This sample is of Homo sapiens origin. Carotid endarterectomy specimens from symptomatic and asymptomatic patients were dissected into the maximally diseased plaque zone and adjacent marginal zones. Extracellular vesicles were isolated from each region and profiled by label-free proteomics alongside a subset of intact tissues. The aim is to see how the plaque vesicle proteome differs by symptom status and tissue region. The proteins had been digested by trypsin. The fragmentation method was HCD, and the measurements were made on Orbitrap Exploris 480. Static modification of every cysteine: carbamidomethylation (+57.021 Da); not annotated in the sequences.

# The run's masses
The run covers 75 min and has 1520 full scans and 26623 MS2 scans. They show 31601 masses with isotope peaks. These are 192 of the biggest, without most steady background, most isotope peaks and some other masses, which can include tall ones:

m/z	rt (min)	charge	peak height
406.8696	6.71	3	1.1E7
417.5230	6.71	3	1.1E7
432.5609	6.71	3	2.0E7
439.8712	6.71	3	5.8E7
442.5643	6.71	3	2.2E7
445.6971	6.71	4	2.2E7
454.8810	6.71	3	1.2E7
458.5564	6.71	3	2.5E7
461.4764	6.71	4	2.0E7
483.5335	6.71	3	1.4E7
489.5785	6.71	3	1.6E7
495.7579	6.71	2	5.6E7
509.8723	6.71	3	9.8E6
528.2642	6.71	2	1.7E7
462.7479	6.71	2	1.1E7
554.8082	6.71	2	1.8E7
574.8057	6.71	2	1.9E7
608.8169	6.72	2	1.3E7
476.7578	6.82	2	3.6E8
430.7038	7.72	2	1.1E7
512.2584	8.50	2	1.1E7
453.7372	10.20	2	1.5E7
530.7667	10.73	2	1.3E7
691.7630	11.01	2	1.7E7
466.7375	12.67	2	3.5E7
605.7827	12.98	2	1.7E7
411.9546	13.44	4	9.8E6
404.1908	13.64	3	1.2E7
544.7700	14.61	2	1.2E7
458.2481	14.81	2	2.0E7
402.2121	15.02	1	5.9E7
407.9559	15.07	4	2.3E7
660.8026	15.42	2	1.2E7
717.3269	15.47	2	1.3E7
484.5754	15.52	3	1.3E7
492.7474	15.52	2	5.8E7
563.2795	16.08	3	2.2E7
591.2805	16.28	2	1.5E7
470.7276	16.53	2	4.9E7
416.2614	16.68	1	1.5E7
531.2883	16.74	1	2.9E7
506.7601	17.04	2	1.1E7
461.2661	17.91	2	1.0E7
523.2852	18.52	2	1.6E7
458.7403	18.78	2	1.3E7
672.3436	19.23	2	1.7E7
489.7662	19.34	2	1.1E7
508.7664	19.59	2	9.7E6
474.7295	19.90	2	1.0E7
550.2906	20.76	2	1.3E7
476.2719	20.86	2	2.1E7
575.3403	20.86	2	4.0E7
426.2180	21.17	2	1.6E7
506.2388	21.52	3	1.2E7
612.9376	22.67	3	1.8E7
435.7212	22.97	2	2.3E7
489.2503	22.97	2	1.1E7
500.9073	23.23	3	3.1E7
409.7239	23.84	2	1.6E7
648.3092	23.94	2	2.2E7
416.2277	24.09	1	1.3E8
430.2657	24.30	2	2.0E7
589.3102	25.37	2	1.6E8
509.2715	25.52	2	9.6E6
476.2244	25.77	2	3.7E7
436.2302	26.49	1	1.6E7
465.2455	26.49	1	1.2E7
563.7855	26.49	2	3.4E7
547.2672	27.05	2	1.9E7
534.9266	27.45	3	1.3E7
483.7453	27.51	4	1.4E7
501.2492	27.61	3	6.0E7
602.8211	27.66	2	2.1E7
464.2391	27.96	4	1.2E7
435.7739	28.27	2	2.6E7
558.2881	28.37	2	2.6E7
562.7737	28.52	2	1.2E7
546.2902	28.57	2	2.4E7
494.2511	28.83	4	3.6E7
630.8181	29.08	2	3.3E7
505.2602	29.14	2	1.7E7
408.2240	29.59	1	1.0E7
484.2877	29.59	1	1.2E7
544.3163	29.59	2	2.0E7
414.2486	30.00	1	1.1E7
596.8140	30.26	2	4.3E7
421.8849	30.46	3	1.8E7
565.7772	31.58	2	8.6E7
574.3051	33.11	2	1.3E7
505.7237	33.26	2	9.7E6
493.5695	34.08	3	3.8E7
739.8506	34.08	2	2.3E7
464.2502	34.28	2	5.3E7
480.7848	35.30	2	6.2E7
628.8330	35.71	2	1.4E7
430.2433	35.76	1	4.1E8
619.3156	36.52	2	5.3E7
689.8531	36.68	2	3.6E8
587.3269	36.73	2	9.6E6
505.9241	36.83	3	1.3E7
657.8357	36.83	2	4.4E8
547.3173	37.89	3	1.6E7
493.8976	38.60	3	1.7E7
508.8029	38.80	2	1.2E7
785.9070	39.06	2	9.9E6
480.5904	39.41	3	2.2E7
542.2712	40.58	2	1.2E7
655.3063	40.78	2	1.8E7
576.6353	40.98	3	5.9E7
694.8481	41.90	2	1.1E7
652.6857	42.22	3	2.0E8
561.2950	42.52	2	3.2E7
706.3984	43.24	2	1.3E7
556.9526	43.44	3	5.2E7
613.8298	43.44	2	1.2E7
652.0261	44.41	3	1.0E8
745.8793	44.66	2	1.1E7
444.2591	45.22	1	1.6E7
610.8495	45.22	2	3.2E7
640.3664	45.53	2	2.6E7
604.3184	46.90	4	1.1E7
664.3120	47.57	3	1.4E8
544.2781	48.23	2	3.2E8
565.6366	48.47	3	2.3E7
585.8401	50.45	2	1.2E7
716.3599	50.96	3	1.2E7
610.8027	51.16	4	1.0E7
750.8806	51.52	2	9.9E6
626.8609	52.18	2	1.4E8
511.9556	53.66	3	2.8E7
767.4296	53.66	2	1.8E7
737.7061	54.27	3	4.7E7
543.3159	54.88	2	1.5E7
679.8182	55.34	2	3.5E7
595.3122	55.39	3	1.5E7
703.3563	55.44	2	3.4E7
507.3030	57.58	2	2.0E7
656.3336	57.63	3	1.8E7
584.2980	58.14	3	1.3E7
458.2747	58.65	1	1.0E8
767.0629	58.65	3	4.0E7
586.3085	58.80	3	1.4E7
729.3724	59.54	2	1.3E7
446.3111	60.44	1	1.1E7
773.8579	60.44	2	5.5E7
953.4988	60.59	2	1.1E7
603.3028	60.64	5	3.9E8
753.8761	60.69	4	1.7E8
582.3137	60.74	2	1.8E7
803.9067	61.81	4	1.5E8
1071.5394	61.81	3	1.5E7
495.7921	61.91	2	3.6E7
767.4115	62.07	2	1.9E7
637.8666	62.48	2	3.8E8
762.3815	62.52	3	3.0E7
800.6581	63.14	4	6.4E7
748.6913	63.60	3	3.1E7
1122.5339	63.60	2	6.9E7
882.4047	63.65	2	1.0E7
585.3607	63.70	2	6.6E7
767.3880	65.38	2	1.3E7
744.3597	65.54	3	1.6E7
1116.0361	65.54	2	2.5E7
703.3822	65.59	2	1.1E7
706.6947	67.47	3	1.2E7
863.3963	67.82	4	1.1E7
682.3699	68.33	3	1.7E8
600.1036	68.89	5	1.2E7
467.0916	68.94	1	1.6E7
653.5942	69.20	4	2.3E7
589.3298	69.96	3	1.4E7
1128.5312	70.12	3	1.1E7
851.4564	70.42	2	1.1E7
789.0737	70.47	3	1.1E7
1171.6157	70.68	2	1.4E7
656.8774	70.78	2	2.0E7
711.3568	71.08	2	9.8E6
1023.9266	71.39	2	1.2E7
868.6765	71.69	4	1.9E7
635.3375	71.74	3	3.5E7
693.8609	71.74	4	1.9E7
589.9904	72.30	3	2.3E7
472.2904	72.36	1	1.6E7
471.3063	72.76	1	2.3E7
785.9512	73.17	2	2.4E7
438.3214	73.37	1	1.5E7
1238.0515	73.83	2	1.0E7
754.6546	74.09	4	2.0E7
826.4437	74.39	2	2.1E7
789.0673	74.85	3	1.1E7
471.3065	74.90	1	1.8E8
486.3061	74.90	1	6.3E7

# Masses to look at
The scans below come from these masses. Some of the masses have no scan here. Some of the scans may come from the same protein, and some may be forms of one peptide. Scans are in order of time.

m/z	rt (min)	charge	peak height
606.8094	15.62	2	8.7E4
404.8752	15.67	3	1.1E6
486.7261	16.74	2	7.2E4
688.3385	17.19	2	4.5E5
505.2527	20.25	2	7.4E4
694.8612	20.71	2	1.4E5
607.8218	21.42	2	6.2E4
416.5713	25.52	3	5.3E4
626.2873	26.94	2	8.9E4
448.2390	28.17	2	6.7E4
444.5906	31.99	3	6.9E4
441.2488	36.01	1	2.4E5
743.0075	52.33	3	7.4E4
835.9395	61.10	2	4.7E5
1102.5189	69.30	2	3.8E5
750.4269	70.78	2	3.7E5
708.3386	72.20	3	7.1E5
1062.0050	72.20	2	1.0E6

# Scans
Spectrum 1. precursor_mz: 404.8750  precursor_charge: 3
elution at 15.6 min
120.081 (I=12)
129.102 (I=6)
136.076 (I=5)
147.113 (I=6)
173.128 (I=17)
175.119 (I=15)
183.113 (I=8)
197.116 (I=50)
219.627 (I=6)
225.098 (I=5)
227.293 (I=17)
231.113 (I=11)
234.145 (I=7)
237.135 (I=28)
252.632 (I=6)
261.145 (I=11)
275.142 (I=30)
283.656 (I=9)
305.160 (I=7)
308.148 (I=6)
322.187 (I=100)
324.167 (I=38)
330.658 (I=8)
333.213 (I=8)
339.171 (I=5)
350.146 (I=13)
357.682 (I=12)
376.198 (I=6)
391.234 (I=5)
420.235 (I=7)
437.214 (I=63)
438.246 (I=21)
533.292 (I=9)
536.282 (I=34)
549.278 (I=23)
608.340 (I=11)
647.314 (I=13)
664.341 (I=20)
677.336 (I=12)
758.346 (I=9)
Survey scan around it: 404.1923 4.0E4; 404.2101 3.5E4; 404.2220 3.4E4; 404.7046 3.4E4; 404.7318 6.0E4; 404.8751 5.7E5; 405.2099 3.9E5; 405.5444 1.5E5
Annotated peaks: 175.119 -> y1 +R | 322.187 -> y2 +F | 437.214 -> y3 +D | 536.282 -> y4 +V | 664.341 -> y5 +Q | 237.135 -> b2 +VH | 324.167 -> b3 +S | 549.278 -> b5 +PQ | 275.142 -> b5++ | 677.336 -> b6 +Q | 339.171 -> b6++ | 305.160 -> y2-NH3 | 647.314 -> y5-NH3 | 330.658 -> b6-NH3++ | 225.098 -> int HS | 120.081 -> imm(F)
Possible identities: {"VHSPQQVDFR": "confident, 99%"}

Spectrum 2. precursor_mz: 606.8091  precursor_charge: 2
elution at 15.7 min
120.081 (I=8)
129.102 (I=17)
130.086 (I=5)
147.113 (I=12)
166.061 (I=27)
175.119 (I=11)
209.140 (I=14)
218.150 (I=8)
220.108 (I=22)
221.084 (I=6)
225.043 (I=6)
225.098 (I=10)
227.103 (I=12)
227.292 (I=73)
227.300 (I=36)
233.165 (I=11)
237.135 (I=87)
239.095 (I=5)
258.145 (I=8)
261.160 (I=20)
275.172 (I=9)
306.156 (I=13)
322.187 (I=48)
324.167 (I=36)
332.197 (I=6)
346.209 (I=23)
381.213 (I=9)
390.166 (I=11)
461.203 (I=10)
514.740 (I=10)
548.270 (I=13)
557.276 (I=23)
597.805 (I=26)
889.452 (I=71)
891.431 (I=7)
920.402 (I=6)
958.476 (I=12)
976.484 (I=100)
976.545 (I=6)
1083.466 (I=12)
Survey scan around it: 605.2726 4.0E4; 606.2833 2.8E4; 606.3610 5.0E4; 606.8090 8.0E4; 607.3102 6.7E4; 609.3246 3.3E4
The same neutral mass as scan 1, at another charge and at about the same time. The peaks in common include scan 1's b2, b3, y1 and y2.
Annotated peaks: 175.119 -> y1 +R | 322.187 -> y2 +F | 889.452 -> y7 | 976.484 -> y8 +S | 557.276 -> y9++ +H | 237.135 -> b2 +VH | 324.167 -> b3 +S | 891.431 -> b8 | 958.476 -> y8-H2O | 548.270 -> y9-H2O++ | 306.156 -> b3-H2O | 209.140 -> a2 | 597.805 -> p-H2O++ | 225.098 -> int HS | 120.081 -> imm(F)
Possible identities: {"VHSPQQVDFR": "confident, 99%"}

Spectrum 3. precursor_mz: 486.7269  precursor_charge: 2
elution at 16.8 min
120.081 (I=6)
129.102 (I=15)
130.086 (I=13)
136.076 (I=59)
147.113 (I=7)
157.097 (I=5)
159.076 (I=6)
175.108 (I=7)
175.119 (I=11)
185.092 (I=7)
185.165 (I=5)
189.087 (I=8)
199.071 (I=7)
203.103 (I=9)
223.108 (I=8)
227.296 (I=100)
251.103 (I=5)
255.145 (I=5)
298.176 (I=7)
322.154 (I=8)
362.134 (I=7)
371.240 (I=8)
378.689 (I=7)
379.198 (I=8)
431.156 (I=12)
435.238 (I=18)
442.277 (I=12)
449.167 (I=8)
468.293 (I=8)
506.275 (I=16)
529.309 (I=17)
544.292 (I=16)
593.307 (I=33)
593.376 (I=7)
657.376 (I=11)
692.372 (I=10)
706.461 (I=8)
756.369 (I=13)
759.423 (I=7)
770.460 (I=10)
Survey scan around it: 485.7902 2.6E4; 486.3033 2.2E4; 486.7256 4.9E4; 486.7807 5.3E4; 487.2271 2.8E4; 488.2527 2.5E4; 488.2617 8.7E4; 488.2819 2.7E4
Annotated peaks: 175.119 -> y1 +R | 322.154 -> y2 +M[Oxidation] | 435.238 -> y3 +L | 506.275 -> y4 +A | 593.307 -> y5 +S | 756.369 -> y6 +Y | 378.689 -> y6++ | 371.240 -> y3-CH4SO | 442.277 -> y4-CH4SO | 529.309 -> y5-CH4SO | 692.372 -> y6-CH4SO | 199.071 -> b2-H2O | 362.134 -> b3-H2O | 449.167 -> b4-H2O | 189.087 -> a2 | 136.076 -> imm(Y)
Possible identities: {"ESYSALM[Oxidation]R": "confident, 99%"}

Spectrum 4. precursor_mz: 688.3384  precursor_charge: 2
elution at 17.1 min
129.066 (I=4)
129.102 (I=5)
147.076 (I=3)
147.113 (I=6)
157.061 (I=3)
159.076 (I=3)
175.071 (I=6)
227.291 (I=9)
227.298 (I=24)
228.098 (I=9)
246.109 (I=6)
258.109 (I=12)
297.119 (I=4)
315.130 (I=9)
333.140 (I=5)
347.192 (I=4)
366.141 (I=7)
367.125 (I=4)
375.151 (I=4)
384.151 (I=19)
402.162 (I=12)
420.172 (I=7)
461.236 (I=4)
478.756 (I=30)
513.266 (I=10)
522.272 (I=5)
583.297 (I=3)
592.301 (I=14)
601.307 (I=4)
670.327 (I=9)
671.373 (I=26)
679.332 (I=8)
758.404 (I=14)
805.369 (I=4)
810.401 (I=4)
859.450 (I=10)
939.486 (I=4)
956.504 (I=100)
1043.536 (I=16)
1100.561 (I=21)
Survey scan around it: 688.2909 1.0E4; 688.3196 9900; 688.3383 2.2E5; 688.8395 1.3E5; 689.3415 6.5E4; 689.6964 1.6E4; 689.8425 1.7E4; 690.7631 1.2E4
Annotated peaks: 147.113 -> y1 +K | 347.192 -> y3 +AE | 461.236 -> y4 +N | 671.373 -> y6 +PL | 758.404 -> y7 +S | 859.450 -> y8 +T | 956.504 -> y9 +P | 478.756 -> y9++ | 1043.536 -> y10 +S | 522.272 -> y10++ | 1100.561 -> y11 +G | 601.307 -> y12++ +T | 175.071 -> b2 +SS | 333.140 -> b4 +TG | 420.172 -> b5 +S | 129.102 -> y1-H2O | 939.486 -> y9-NH3 | 513.266 -> y10-H2O++ | 592.301 -> y12-H2O++ | 157.061 -> b2-H2O | 258.109 -> b3-H2O | 315.130 -> b4-H2O | 402.162 -> b5-H2O | 147.076 -> a2 | 679.332 -> p-H2O++ | 159.076 -> int TG | 228.098 -> int STG-H2O | 246.109 -> int STG
Possible identities: {"SSTGSPTSPLNAEK": "confident, 99%"}

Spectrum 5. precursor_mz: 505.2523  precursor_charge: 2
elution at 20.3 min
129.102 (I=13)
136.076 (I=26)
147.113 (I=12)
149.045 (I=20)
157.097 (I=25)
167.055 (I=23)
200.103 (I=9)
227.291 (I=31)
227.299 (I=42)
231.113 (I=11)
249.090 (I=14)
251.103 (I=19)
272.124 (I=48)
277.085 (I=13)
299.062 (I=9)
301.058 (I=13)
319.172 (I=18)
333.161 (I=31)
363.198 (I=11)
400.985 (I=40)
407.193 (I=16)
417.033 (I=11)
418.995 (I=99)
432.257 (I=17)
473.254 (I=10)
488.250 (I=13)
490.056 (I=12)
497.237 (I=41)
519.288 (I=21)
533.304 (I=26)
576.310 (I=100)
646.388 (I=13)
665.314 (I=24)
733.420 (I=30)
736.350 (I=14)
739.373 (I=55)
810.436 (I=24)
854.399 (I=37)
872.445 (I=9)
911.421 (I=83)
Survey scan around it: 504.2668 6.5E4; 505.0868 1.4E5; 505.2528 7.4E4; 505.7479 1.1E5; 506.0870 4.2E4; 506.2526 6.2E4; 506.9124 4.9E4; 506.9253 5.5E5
Annotated peaks: 363.198 -> y3 +TSR | 533.304 -> y5 +GI | 646.388 -> y6 +L | 733.420 -> y7 +S | 277.085 -> b2 +M[Oxidation]E | 249.090 -> a2 | 473.254 -> p-CH4SO++
Possible identities: {"M[Oxidation]ESLGITSR": "probable, 90%"}

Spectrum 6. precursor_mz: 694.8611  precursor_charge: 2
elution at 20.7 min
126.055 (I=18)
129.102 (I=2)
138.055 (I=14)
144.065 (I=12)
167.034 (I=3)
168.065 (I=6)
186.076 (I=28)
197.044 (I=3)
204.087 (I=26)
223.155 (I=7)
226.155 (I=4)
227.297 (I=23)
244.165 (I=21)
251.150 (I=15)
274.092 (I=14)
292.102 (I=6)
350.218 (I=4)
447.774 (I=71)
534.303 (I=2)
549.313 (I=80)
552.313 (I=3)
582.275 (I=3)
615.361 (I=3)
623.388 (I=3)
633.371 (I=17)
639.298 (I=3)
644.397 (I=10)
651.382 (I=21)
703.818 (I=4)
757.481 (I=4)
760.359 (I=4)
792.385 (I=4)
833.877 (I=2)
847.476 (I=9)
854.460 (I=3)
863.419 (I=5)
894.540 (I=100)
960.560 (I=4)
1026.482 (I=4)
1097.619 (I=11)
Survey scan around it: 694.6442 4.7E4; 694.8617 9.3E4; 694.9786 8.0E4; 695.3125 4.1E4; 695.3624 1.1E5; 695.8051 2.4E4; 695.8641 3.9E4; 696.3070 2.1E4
Annotated peaks: 244.165 -> y2 +PK | 644.397 -> y6 | 757.481 -> y7 +L | 251.150 -> b2 +HL | 350.218 -> b3 +V | 552.313 -> b5 +TT | 651.382 -> b6 +V | 129.102 -> y1-H2O | 226.155 -> y2-H2O | 534.303 -> b5-H2O | 633.371 -> b6-H2O | 223.155 -> a2 | 623.388 -> a6 | 138.055 -> HexNAc fragment | 144.065 -> HexNAc fragment | 168.065 -> HexNAc-2H2O | 186.076 -> HexNAc-H2O | 204.087 -> HexNAc | 274.092 -> NeuAc-H2O | 292.102 -> NeuAc | 447.774 -> Y0++ | 549.313 -> Y1++ | 894.540 -> Y0 | 1097.619 -> Y1
Possible identities: {"HLVTTVPK and O-linked sugar of composition HexNAc1NeuAc1 (+494.175 Da), position not fixed by the fragments": "probable, 90%"}

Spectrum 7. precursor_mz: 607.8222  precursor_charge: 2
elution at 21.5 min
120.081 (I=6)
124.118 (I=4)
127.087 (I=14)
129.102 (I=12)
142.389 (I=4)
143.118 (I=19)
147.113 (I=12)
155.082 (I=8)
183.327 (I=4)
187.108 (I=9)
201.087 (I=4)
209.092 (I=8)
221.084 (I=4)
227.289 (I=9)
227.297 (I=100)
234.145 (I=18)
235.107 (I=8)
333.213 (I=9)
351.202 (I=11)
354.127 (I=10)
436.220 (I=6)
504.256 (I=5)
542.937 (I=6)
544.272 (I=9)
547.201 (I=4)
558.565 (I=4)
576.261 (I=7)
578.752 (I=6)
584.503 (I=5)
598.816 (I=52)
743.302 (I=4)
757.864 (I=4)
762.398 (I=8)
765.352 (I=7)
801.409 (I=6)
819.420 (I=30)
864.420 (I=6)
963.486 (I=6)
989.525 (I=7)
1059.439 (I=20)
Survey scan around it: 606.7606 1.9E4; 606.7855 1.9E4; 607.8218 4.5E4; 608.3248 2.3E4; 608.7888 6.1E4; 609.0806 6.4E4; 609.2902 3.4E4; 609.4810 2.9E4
Annotated peaks: 147.113 -> y1 +K | 234.145 -> y2 +S | 333.213 -> y3 +V | 762.398 -> y7 | 819.420 -> y8 +G | 989.525 -> y10 +GL | 129.102 -> y1-H2O | 801.409 -> y8-H2O | 209.092 -> b2-NH3 | 436.220 -> b5-NH3 | 765.352 -> b8-H2O | 864.420 -> b9-H2O | 963.486 -> b10-H2O | 598.816 -> p-H2O++
Possible identities: {"QPGLGSQDVVSK": "confident, 99%"}

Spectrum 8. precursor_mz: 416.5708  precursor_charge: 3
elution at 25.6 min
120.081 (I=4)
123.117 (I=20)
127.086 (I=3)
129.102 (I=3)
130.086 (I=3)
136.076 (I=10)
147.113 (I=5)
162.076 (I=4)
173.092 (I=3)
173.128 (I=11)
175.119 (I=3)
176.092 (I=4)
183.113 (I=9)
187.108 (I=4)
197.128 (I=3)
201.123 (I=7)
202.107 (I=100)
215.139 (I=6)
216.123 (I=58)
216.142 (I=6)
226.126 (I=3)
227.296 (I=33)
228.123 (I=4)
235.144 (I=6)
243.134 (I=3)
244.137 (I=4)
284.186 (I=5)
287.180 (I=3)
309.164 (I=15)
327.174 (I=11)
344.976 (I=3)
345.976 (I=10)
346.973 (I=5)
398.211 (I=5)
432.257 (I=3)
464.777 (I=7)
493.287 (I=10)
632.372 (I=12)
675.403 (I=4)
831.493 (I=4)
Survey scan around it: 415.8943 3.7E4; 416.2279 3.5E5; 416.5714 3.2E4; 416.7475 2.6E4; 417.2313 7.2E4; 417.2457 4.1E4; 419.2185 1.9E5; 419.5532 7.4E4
Annotated peaks: 147.113 -> y1 +K | 675.403 -> y6 | 831.493 -> y8 +GV | 464.777 -> y9++ +P | 493.287 -> y10++ +G | 129.102 -> y1-H2O | 130.086 -> y1-NH3 | 201.123 -> y4-NH3++ | 235.144 -> a2 | 136.076 -> imm(Y)
Possible identities: {"VYGPGVEKTGLK": "probable, 90%"}

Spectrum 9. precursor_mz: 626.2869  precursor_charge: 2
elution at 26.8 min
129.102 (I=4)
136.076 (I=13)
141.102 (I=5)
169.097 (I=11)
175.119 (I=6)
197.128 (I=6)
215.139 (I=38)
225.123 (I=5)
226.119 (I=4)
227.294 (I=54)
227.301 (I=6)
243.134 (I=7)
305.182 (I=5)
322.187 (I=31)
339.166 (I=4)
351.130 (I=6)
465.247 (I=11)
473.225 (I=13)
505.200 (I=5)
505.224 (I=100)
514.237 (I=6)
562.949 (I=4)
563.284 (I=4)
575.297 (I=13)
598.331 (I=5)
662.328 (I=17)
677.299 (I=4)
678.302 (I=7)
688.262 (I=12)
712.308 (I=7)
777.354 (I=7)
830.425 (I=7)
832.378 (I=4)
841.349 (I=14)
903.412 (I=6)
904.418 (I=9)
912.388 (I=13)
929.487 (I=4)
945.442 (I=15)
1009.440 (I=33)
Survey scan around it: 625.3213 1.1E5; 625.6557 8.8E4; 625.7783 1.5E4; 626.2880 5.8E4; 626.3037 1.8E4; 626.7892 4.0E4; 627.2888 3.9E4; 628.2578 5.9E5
Annotated peaks: 175.119 -> y1 +R | 322.187 -> y2 +F | 712.308 -> y5 +QM[Oxidation]D | 841.349 -> y6 +E | 912.388 -> y7 +A | 1009.440 -> y8 +P | 505.224 -> y8++ | 243.134 -> b2 +EI | 777.354 -> y6-CH4SO | 945.442 -> y8-CH4SO | 473.225 -> y8-CH4SO++ | 225.123 -> b2-H2O | 215.139 -> a2 | 141.102 -> int PA-CO | 169.097 -> int PA | 688.262 -> int PAEQM[Oxidation]D
Possible identities: {"EIPAEQM[Oxidation]DFR": "confident, 99%"}

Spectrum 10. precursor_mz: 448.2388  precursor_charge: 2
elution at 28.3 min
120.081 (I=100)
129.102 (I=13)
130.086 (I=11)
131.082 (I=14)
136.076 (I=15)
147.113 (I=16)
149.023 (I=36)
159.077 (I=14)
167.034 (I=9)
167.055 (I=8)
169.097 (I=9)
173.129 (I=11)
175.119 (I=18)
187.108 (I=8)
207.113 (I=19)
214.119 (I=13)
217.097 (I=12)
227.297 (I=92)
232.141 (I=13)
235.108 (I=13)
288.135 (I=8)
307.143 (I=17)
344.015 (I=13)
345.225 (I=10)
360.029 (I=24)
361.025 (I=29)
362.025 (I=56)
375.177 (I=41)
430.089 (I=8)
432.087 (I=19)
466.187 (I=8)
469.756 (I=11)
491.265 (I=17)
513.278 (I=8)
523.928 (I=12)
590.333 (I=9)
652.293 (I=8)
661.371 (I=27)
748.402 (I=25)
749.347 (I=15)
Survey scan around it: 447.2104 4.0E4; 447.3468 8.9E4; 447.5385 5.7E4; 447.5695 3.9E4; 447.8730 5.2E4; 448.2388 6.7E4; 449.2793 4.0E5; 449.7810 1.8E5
Annotated peaks: 147.113 -> y1 +K | 307.143 -> y2 +C | 491.265 -> y4 +AL | 590.333 -> y5 +V | 661.371 -> y6 +A | 748.402 -> y7 +S | 235.108 -> b2 +FS | 129.102 -> y1-H2O | 130.086 -> y1-NH3 | 217.097 -> b2-H2O | 288.135 -> b3-H2O | 207.113 -> a2 | 120.081 -> imm(F)
Possible identities: {"FSAVALCK": "confident, 99%"}

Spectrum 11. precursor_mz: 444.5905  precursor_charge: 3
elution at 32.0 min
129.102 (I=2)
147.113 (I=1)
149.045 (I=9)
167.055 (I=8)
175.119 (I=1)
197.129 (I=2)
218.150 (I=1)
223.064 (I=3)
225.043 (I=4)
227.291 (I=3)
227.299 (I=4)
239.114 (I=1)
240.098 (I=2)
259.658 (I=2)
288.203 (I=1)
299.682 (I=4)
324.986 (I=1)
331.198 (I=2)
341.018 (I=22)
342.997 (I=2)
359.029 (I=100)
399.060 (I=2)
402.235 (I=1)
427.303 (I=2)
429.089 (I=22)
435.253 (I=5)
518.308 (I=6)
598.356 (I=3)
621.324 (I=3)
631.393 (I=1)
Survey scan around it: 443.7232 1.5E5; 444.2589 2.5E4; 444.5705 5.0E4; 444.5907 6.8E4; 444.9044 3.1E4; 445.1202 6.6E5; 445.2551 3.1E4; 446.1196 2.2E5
Annotated peaks: 147.113 -> y1 +K | 331.198 -> y3 +PS | 402.235 -> y4 +A | 598.356 -> y6 +PV | 299.682 -> y6++ | 621.324 -> b5 | 129.102 -> y1-H2O
Possible identities: {"KSEYLLPVAPSK": "probable, 85%", "anything else": "unlikely, 15%"}

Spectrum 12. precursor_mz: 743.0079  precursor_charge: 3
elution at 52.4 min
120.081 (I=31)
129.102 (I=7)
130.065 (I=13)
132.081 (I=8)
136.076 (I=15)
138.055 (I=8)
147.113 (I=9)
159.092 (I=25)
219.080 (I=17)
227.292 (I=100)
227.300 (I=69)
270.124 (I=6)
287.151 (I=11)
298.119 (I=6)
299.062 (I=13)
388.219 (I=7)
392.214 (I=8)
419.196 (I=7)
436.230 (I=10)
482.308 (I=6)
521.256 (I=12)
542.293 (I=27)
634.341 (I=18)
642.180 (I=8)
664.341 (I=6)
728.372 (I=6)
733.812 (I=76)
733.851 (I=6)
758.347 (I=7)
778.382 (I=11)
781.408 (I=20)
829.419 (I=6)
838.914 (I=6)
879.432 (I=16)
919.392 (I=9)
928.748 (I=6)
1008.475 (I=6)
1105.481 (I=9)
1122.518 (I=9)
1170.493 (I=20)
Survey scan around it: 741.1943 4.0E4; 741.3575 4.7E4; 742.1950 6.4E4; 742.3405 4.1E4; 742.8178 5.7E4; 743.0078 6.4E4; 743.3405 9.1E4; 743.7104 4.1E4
Annotated peaks: 436.230 -> y3 +NFR | 664.341 -> y5 +EV | 778.382 -> y6 +N | 879.432 -> y7 +T | 1008.475 -> y8 +E | 1122.518 -> y9 +N | 219.080 -> b2 +AM[Oxidation] | 419.196 -> b4 +LS | 758.347 -> b8 | 120.081 -> imm(F)
Possible identities: {"AM[Oxidation]LSGPGQFAENETNEVNFR": "probable, 90%"}

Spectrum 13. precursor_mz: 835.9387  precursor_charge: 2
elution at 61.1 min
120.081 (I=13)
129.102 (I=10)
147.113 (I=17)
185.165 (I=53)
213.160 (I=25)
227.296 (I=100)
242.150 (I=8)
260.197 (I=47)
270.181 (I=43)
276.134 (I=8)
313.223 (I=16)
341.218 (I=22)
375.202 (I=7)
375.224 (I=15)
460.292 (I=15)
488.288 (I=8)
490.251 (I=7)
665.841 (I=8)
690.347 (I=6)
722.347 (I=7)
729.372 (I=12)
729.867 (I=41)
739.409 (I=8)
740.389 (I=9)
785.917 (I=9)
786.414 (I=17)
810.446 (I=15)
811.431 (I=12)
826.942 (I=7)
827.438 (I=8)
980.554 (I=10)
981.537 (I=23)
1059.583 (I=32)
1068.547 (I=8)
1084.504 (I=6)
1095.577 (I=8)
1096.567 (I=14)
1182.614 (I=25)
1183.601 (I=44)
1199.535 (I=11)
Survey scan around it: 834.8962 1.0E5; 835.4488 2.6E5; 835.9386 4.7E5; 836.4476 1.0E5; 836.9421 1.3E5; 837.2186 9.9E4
Annotated peaks: no ion series assigned
Possible identities: no confident match

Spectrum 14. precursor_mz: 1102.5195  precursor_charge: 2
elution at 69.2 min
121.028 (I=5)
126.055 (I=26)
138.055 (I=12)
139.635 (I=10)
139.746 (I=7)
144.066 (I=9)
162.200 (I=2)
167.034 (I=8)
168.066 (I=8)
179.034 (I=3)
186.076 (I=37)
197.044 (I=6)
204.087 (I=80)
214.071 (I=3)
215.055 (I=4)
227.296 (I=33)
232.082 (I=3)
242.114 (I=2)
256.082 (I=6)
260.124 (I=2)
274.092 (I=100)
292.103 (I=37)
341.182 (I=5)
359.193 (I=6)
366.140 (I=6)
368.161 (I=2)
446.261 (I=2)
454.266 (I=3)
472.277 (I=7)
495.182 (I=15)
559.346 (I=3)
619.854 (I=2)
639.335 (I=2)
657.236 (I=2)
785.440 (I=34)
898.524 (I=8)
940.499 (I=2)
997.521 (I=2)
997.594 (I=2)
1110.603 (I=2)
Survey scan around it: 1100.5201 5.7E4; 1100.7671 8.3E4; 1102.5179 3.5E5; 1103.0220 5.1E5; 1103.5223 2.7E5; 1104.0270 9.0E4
Annotated peaks: no ion series assigned
Possible identities: no confident match

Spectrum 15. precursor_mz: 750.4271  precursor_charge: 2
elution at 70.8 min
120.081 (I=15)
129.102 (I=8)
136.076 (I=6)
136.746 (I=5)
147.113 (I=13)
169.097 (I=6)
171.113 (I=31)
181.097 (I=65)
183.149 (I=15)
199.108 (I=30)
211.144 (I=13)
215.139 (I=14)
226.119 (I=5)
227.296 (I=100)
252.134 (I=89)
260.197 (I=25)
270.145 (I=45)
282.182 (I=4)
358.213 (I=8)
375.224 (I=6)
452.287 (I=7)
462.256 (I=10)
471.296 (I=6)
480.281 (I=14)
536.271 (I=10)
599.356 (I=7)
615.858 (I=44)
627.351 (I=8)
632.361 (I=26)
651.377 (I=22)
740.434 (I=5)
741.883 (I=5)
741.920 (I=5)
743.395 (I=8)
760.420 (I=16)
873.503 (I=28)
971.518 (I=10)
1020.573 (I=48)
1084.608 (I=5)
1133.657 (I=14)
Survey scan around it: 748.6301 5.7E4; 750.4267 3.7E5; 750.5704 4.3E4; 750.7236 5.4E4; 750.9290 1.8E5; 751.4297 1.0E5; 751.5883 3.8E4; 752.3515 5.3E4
Annotated peaks: 147.113 -> y1 +K | 260.197 -> y2 +L | 375.224 -> y3 +D | 462.256 -> y4 +S | 632.361 -> y6 +GL | 760.420 -> y7 +Q | 873.503 -> y8 +L | 1020.573 -> y9 +F | 1133.657 -> y10 +I | 615.858 -> y11++ +P | 651.377 -> y12++ +A | 199.108 -> b2 +PT | 270.145 -> b3 +A | 480.281 -> b5 +PI | 627.351 -> b6 +F | 740.434 -> b7 +L | 129.102 -> y1-H2O | 743.395 -> y7-NH3 | 181.097 -> b2-H2O | 252.134 -> b3-H2O | 171.113 -> a2 | 452.287 -> a5 | 599.356 -> a6 | 741.920 -> p-NH3++ | 169.097 -> int AP | 183.149 -> int PI-CO | 211.144 -> int PI | 282.182 -> int API | 358.213 -> int PIF | 471.296 -> int PIFL | 120.081 -> imm(F)
Possible identities: {"PTAPIFLQGLSDLK": "confident, 99%"}

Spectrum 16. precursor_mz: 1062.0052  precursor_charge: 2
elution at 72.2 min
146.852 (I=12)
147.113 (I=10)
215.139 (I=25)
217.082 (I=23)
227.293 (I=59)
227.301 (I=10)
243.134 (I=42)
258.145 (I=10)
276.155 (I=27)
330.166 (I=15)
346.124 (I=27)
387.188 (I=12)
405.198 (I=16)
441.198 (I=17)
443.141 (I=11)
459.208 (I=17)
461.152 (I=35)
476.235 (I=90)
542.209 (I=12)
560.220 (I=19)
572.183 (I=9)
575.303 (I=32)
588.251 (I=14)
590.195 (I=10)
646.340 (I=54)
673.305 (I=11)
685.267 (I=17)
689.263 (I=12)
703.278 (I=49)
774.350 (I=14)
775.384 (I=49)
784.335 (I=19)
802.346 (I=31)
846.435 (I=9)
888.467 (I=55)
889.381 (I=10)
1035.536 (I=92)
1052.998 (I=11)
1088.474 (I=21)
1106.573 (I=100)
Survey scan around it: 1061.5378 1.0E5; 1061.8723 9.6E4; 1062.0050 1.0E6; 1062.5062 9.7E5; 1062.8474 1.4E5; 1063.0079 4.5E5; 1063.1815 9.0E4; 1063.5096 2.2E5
Annotated peaks: 147.113 -> y1 +K | 276.155 -> y2 +E | 405.198 -> y3 +E | 476.235 -> y4 +A | 575.303 -> y5 +V | 646.340 -> y6 +A | 775.384 -> y7 +E | 888.467 -> y8 +L | 1035.536 -> y9 +F | 1106.573 -> y10 +A | 243.134 -> b2 +LE | 330.166 -> b3 +S | 459.208 -> b4 +E | 588.251 -> b5 +E | 703.278 -> b6 +D | 802.346 -> b7 +V | 889.381 -> b8 +S | 1088.474 -> b10 +QA | 258.145 -> y2-H2O | 387.188 -> y3-H2O | 441.198 -> b4-H2O | 685.267 -> b6-H2O | 784.335 -> b7-H2O | 215.139 -> a2 | 774.350 -> a7 | 1052.998 -> p-H2O++ | 217.082 -> int ES | 346.124 -> int ESE | 461.152 -> int SEED
Possible identities: {"LESEEDVSQAFLEAVAEEK": "confident, 99%"}

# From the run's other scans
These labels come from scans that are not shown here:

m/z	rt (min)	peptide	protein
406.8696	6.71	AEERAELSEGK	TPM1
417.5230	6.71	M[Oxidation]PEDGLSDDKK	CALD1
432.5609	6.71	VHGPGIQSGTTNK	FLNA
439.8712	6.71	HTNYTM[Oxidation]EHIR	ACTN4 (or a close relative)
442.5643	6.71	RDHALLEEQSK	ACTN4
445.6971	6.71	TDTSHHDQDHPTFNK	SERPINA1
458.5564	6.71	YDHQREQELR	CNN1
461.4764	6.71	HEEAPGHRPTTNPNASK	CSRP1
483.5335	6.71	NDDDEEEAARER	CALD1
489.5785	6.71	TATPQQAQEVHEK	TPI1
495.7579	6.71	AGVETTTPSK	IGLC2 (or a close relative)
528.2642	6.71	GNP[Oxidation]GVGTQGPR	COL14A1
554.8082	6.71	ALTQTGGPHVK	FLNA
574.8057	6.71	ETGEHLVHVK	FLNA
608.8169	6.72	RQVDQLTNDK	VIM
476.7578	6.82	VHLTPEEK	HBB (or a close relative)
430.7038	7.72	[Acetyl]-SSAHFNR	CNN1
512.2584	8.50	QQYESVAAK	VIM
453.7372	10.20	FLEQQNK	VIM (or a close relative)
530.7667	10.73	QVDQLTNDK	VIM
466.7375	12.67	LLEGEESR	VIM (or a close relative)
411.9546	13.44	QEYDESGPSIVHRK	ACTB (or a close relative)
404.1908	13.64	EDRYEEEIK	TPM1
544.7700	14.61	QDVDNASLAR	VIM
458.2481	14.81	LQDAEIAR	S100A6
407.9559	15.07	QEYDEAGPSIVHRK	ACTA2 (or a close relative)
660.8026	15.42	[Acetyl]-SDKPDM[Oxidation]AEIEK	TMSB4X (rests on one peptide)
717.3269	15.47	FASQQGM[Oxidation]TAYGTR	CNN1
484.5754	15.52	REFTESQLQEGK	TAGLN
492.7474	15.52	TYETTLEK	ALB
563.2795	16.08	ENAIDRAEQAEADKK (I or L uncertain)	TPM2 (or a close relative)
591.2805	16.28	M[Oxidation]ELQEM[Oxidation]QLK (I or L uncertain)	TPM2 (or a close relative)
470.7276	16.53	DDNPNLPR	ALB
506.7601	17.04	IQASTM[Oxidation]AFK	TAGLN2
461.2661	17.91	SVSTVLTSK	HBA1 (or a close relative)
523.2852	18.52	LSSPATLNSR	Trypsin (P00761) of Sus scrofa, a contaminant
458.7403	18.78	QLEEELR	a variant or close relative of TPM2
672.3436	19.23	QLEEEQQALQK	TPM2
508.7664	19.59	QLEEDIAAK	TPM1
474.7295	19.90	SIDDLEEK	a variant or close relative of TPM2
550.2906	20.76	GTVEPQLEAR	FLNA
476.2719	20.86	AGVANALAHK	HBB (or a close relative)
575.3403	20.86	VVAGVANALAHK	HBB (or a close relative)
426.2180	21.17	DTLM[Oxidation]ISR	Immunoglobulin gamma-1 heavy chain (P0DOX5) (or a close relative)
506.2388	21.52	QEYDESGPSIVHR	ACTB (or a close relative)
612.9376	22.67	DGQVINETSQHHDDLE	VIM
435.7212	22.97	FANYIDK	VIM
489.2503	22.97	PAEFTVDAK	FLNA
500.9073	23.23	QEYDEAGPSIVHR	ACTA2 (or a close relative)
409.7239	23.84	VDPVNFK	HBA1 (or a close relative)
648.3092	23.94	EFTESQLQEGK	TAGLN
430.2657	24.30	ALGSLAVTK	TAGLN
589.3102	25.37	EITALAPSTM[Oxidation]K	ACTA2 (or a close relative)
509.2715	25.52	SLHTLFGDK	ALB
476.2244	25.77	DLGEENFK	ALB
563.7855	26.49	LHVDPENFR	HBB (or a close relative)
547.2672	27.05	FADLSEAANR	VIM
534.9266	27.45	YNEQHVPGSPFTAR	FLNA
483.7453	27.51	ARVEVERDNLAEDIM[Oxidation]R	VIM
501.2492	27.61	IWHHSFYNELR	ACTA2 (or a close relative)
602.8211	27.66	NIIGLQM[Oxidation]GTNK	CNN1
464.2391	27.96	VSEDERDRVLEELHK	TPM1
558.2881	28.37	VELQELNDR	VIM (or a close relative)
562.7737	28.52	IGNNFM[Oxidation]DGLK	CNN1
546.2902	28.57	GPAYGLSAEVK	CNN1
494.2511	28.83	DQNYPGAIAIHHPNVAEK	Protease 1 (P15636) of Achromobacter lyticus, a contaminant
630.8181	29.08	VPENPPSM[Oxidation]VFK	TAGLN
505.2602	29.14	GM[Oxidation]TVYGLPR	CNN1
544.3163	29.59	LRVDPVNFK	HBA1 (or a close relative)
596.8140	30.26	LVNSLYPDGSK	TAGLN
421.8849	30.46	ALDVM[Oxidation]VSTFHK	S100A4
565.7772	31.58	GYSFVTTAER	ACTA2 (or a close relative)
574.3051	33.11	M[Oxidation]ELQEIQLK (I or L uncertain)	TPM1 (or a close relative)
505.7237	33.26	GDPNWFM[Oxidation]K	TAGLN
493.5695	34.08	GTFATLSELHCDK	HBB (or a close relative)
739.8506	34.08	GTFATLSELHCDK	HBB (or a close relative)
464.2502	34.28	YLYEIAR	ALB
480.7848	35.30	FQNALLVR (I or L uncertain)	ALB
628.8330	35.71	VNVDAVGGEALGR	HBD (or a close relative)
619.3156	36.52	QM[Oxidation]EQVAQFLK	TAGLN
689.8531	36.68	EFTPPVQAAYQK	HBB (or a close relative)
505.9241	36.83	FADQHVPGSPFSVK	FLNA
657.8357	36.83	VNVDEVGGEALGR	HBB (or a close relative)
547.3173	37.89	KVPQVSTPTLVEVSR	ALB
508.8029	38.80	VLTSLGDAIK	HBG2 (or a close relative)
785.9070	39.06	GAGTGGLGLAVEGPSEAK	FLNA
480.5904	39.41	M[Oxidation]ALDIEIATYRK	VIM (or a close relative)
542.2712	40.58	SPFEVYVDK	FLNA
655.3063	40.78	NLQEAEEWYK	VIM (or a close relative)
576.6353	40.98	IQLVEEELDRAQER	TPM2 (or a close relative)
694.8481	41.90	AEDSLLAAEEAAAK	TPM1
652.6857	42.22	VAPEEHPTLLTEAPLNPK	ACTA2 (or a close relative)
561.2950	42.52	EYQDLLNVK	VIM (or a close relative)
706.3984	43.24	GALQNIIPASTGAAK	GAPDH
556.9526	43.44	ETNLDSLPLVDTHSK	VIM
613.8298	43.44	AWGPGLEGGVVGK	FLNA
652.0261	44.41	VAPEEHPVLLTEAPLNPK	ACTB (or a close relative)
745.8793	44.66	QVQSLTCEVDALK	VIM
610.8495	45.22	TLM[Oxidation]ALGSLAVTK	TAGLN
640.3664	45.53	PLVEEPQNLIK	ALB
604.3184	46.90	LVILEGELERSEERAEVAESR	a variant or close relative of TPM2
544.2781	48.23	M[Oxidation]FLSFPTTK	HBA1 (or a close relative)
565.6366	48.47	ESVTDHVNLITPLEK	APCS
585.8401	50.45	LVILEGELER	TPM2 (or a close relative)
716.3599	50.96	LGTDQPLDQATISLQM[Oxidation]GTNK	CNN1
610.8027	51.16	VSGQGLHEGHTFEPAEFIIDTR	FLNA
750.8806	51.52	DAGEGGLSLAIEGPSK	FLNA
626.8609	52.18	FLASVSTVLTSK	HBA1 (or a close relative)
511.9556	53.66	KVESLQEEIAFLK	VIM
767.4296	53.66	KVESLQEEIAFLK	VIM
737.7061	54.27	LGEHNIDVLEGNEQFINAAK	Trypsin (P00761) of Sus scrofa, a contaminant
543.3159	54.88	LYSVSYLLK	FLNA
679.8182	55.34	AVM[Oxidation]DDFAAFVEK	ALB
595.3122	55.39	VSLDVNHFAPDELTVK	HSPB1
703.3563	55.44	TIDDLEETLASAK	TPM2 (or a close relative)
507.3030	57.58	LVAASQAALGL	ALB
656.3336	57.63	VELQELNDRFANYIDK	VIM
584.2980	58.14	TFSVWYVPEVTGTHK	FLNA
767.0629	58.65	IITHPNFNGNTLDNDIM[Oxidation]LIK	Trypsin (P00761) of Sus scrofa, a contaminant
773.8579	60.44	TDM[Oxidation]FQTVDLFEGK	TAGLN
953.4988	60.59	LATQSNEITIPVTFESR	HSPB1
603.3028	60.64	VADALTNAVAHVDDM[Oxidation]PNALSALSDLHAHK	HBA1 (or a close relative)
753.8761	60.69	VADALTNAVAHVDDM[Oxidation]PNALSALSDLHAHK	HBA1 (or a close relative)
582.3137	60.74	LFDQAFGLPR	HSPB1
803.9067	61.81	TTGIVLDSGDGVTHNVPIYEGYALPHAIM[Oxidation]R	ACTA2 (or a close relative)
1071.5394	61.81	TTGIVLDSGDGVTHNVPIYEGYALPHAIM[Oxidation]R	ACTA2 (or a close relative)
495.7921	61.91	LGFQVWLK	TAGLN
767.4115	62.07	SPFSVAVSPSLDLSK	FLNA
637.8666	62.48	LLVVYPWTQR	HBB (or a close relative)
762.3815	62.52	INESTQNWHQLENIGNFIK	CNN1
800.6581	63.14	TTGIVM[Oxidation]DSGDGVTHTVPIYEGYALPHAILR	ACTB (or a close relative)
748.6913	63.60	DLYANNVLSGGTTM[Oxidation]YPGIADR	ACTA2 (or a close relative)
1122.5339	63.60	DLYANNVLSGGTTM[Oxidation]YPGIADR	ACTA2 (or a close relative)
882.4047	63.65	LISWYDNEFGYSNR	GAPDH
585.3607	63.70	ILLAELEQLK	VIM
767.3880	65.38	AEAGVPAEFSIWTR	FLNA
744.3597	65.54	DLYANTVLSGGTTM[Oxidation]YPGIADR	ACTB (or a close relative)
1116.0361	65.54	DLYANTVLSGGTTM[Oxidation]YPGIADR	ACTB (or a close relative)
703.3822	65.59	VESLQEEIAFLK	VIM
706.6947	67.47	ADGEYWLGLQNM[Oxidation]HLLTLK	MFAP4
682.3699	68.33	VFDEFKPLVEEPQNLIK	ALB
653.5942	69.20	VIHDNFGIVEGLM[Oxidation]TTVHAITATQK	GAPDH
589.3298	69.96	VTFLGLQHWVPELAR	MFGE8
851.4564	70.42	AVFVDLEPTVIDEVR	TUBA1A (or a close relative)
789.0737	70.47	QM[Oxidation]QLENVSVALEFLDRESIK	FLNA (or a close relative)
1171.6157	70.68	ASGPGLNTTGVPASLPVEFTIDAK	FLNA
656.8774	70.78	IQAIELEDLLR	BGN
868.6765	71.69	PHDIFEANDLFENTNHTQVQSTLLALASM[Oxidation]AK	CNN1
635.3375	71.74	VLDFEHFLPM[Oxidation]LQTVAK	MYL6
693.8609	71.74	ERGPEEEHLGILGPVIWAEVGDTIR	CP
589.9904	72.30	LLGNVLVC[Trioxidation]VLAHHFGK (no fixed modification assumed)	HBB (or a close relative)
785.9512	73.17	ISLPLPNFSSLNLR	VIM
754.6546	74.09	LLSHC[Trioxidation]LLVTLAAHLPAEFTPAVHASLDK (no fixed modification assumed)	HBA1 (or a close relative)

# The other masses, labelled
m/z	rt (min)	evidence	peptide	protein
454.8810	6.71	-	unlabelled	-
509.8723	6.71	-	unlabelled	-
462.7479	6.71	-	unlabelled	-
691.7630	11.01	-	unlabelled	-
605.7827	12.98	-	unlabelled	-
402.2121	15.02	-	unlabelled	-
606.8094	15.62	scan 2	VHSPQQVDFR	MYLK
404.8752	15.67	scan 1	VHSPQQVDFR	MYLK
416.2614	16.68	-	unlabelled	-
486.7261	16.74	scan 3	ESYSALM[Oxidation]R	PLEC
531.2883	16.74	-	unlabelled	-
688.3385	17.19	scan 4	SSTGSPTSPLNAEK	MYLK
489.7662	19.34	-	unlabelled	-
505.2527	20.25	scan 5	M[Oxidation]ESLGITSR	C8A
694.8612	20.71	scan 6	HLVTTVPK with O-linked sugar of composition HexNAc1NeuAc1 (+494.175 Da); the site is not settled	VCAN
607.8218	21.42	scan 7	QPGLGSQDVVSK	MYLK
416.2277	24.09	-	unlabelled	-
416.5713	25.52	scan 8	VYGPGVEKTGLK	FLNC
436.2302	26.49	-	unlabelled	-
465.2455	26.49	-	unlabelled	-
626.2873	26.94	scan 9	EIPAEQM[Oxidation]DFR	MYLK
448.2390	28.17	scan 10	FSAVALCK	UCHL1
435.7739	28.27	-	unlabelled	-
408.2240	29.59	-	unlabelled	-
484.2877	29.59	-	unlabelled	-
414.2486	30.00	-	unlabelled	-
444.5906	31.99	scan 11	KSEYLLPVAPSK	MYLK
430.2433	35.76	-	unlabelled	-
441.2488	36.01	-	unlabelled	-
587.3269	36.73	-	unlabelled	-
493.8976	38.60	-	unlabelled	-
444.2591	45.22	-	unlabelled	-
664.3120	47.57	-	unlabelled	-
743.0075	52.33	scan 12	AM[Oxidation]LSGPGQFAENETNEVNFR	ELOC
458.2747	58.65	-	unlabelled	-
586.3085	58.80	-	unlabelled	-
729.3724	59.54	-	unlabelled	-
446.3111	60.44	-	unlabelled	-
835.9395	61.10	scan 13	unlabelled	-
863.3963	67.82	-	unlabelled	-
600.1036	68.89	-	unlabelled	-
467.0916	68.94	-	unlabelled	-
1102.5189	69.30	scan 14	unlabelled	-
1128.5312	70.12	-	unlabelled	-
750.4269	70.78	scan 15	PTAPIFLQGLSDLK	MYLK
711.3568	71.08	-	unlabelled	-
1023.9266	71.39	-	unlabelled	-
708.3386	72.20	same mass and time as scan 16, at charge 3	LESEEDVSQAFLEAVAEEK	MYLK
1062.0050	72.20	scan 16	LESEEDVSQAFLEAVAEEK	MYLK
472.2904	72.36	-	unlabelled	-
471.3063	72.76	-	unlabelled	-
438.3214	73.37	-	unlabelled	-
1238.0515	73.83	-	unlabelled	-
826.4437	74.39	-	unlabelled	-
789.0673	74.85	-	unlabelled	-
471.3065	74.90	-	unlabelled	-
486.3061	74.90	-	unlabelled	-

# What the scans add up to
- Scans 1, 2, 4, 7, 9, 11, 15 and 16: 7 peptides of Myosin light chain kinase, smooth muscle (MYLK, Q15746). These scans cover residues 386-397, 608-633, 917-926, 945-954 and 1772-1804 of its 1914 residues.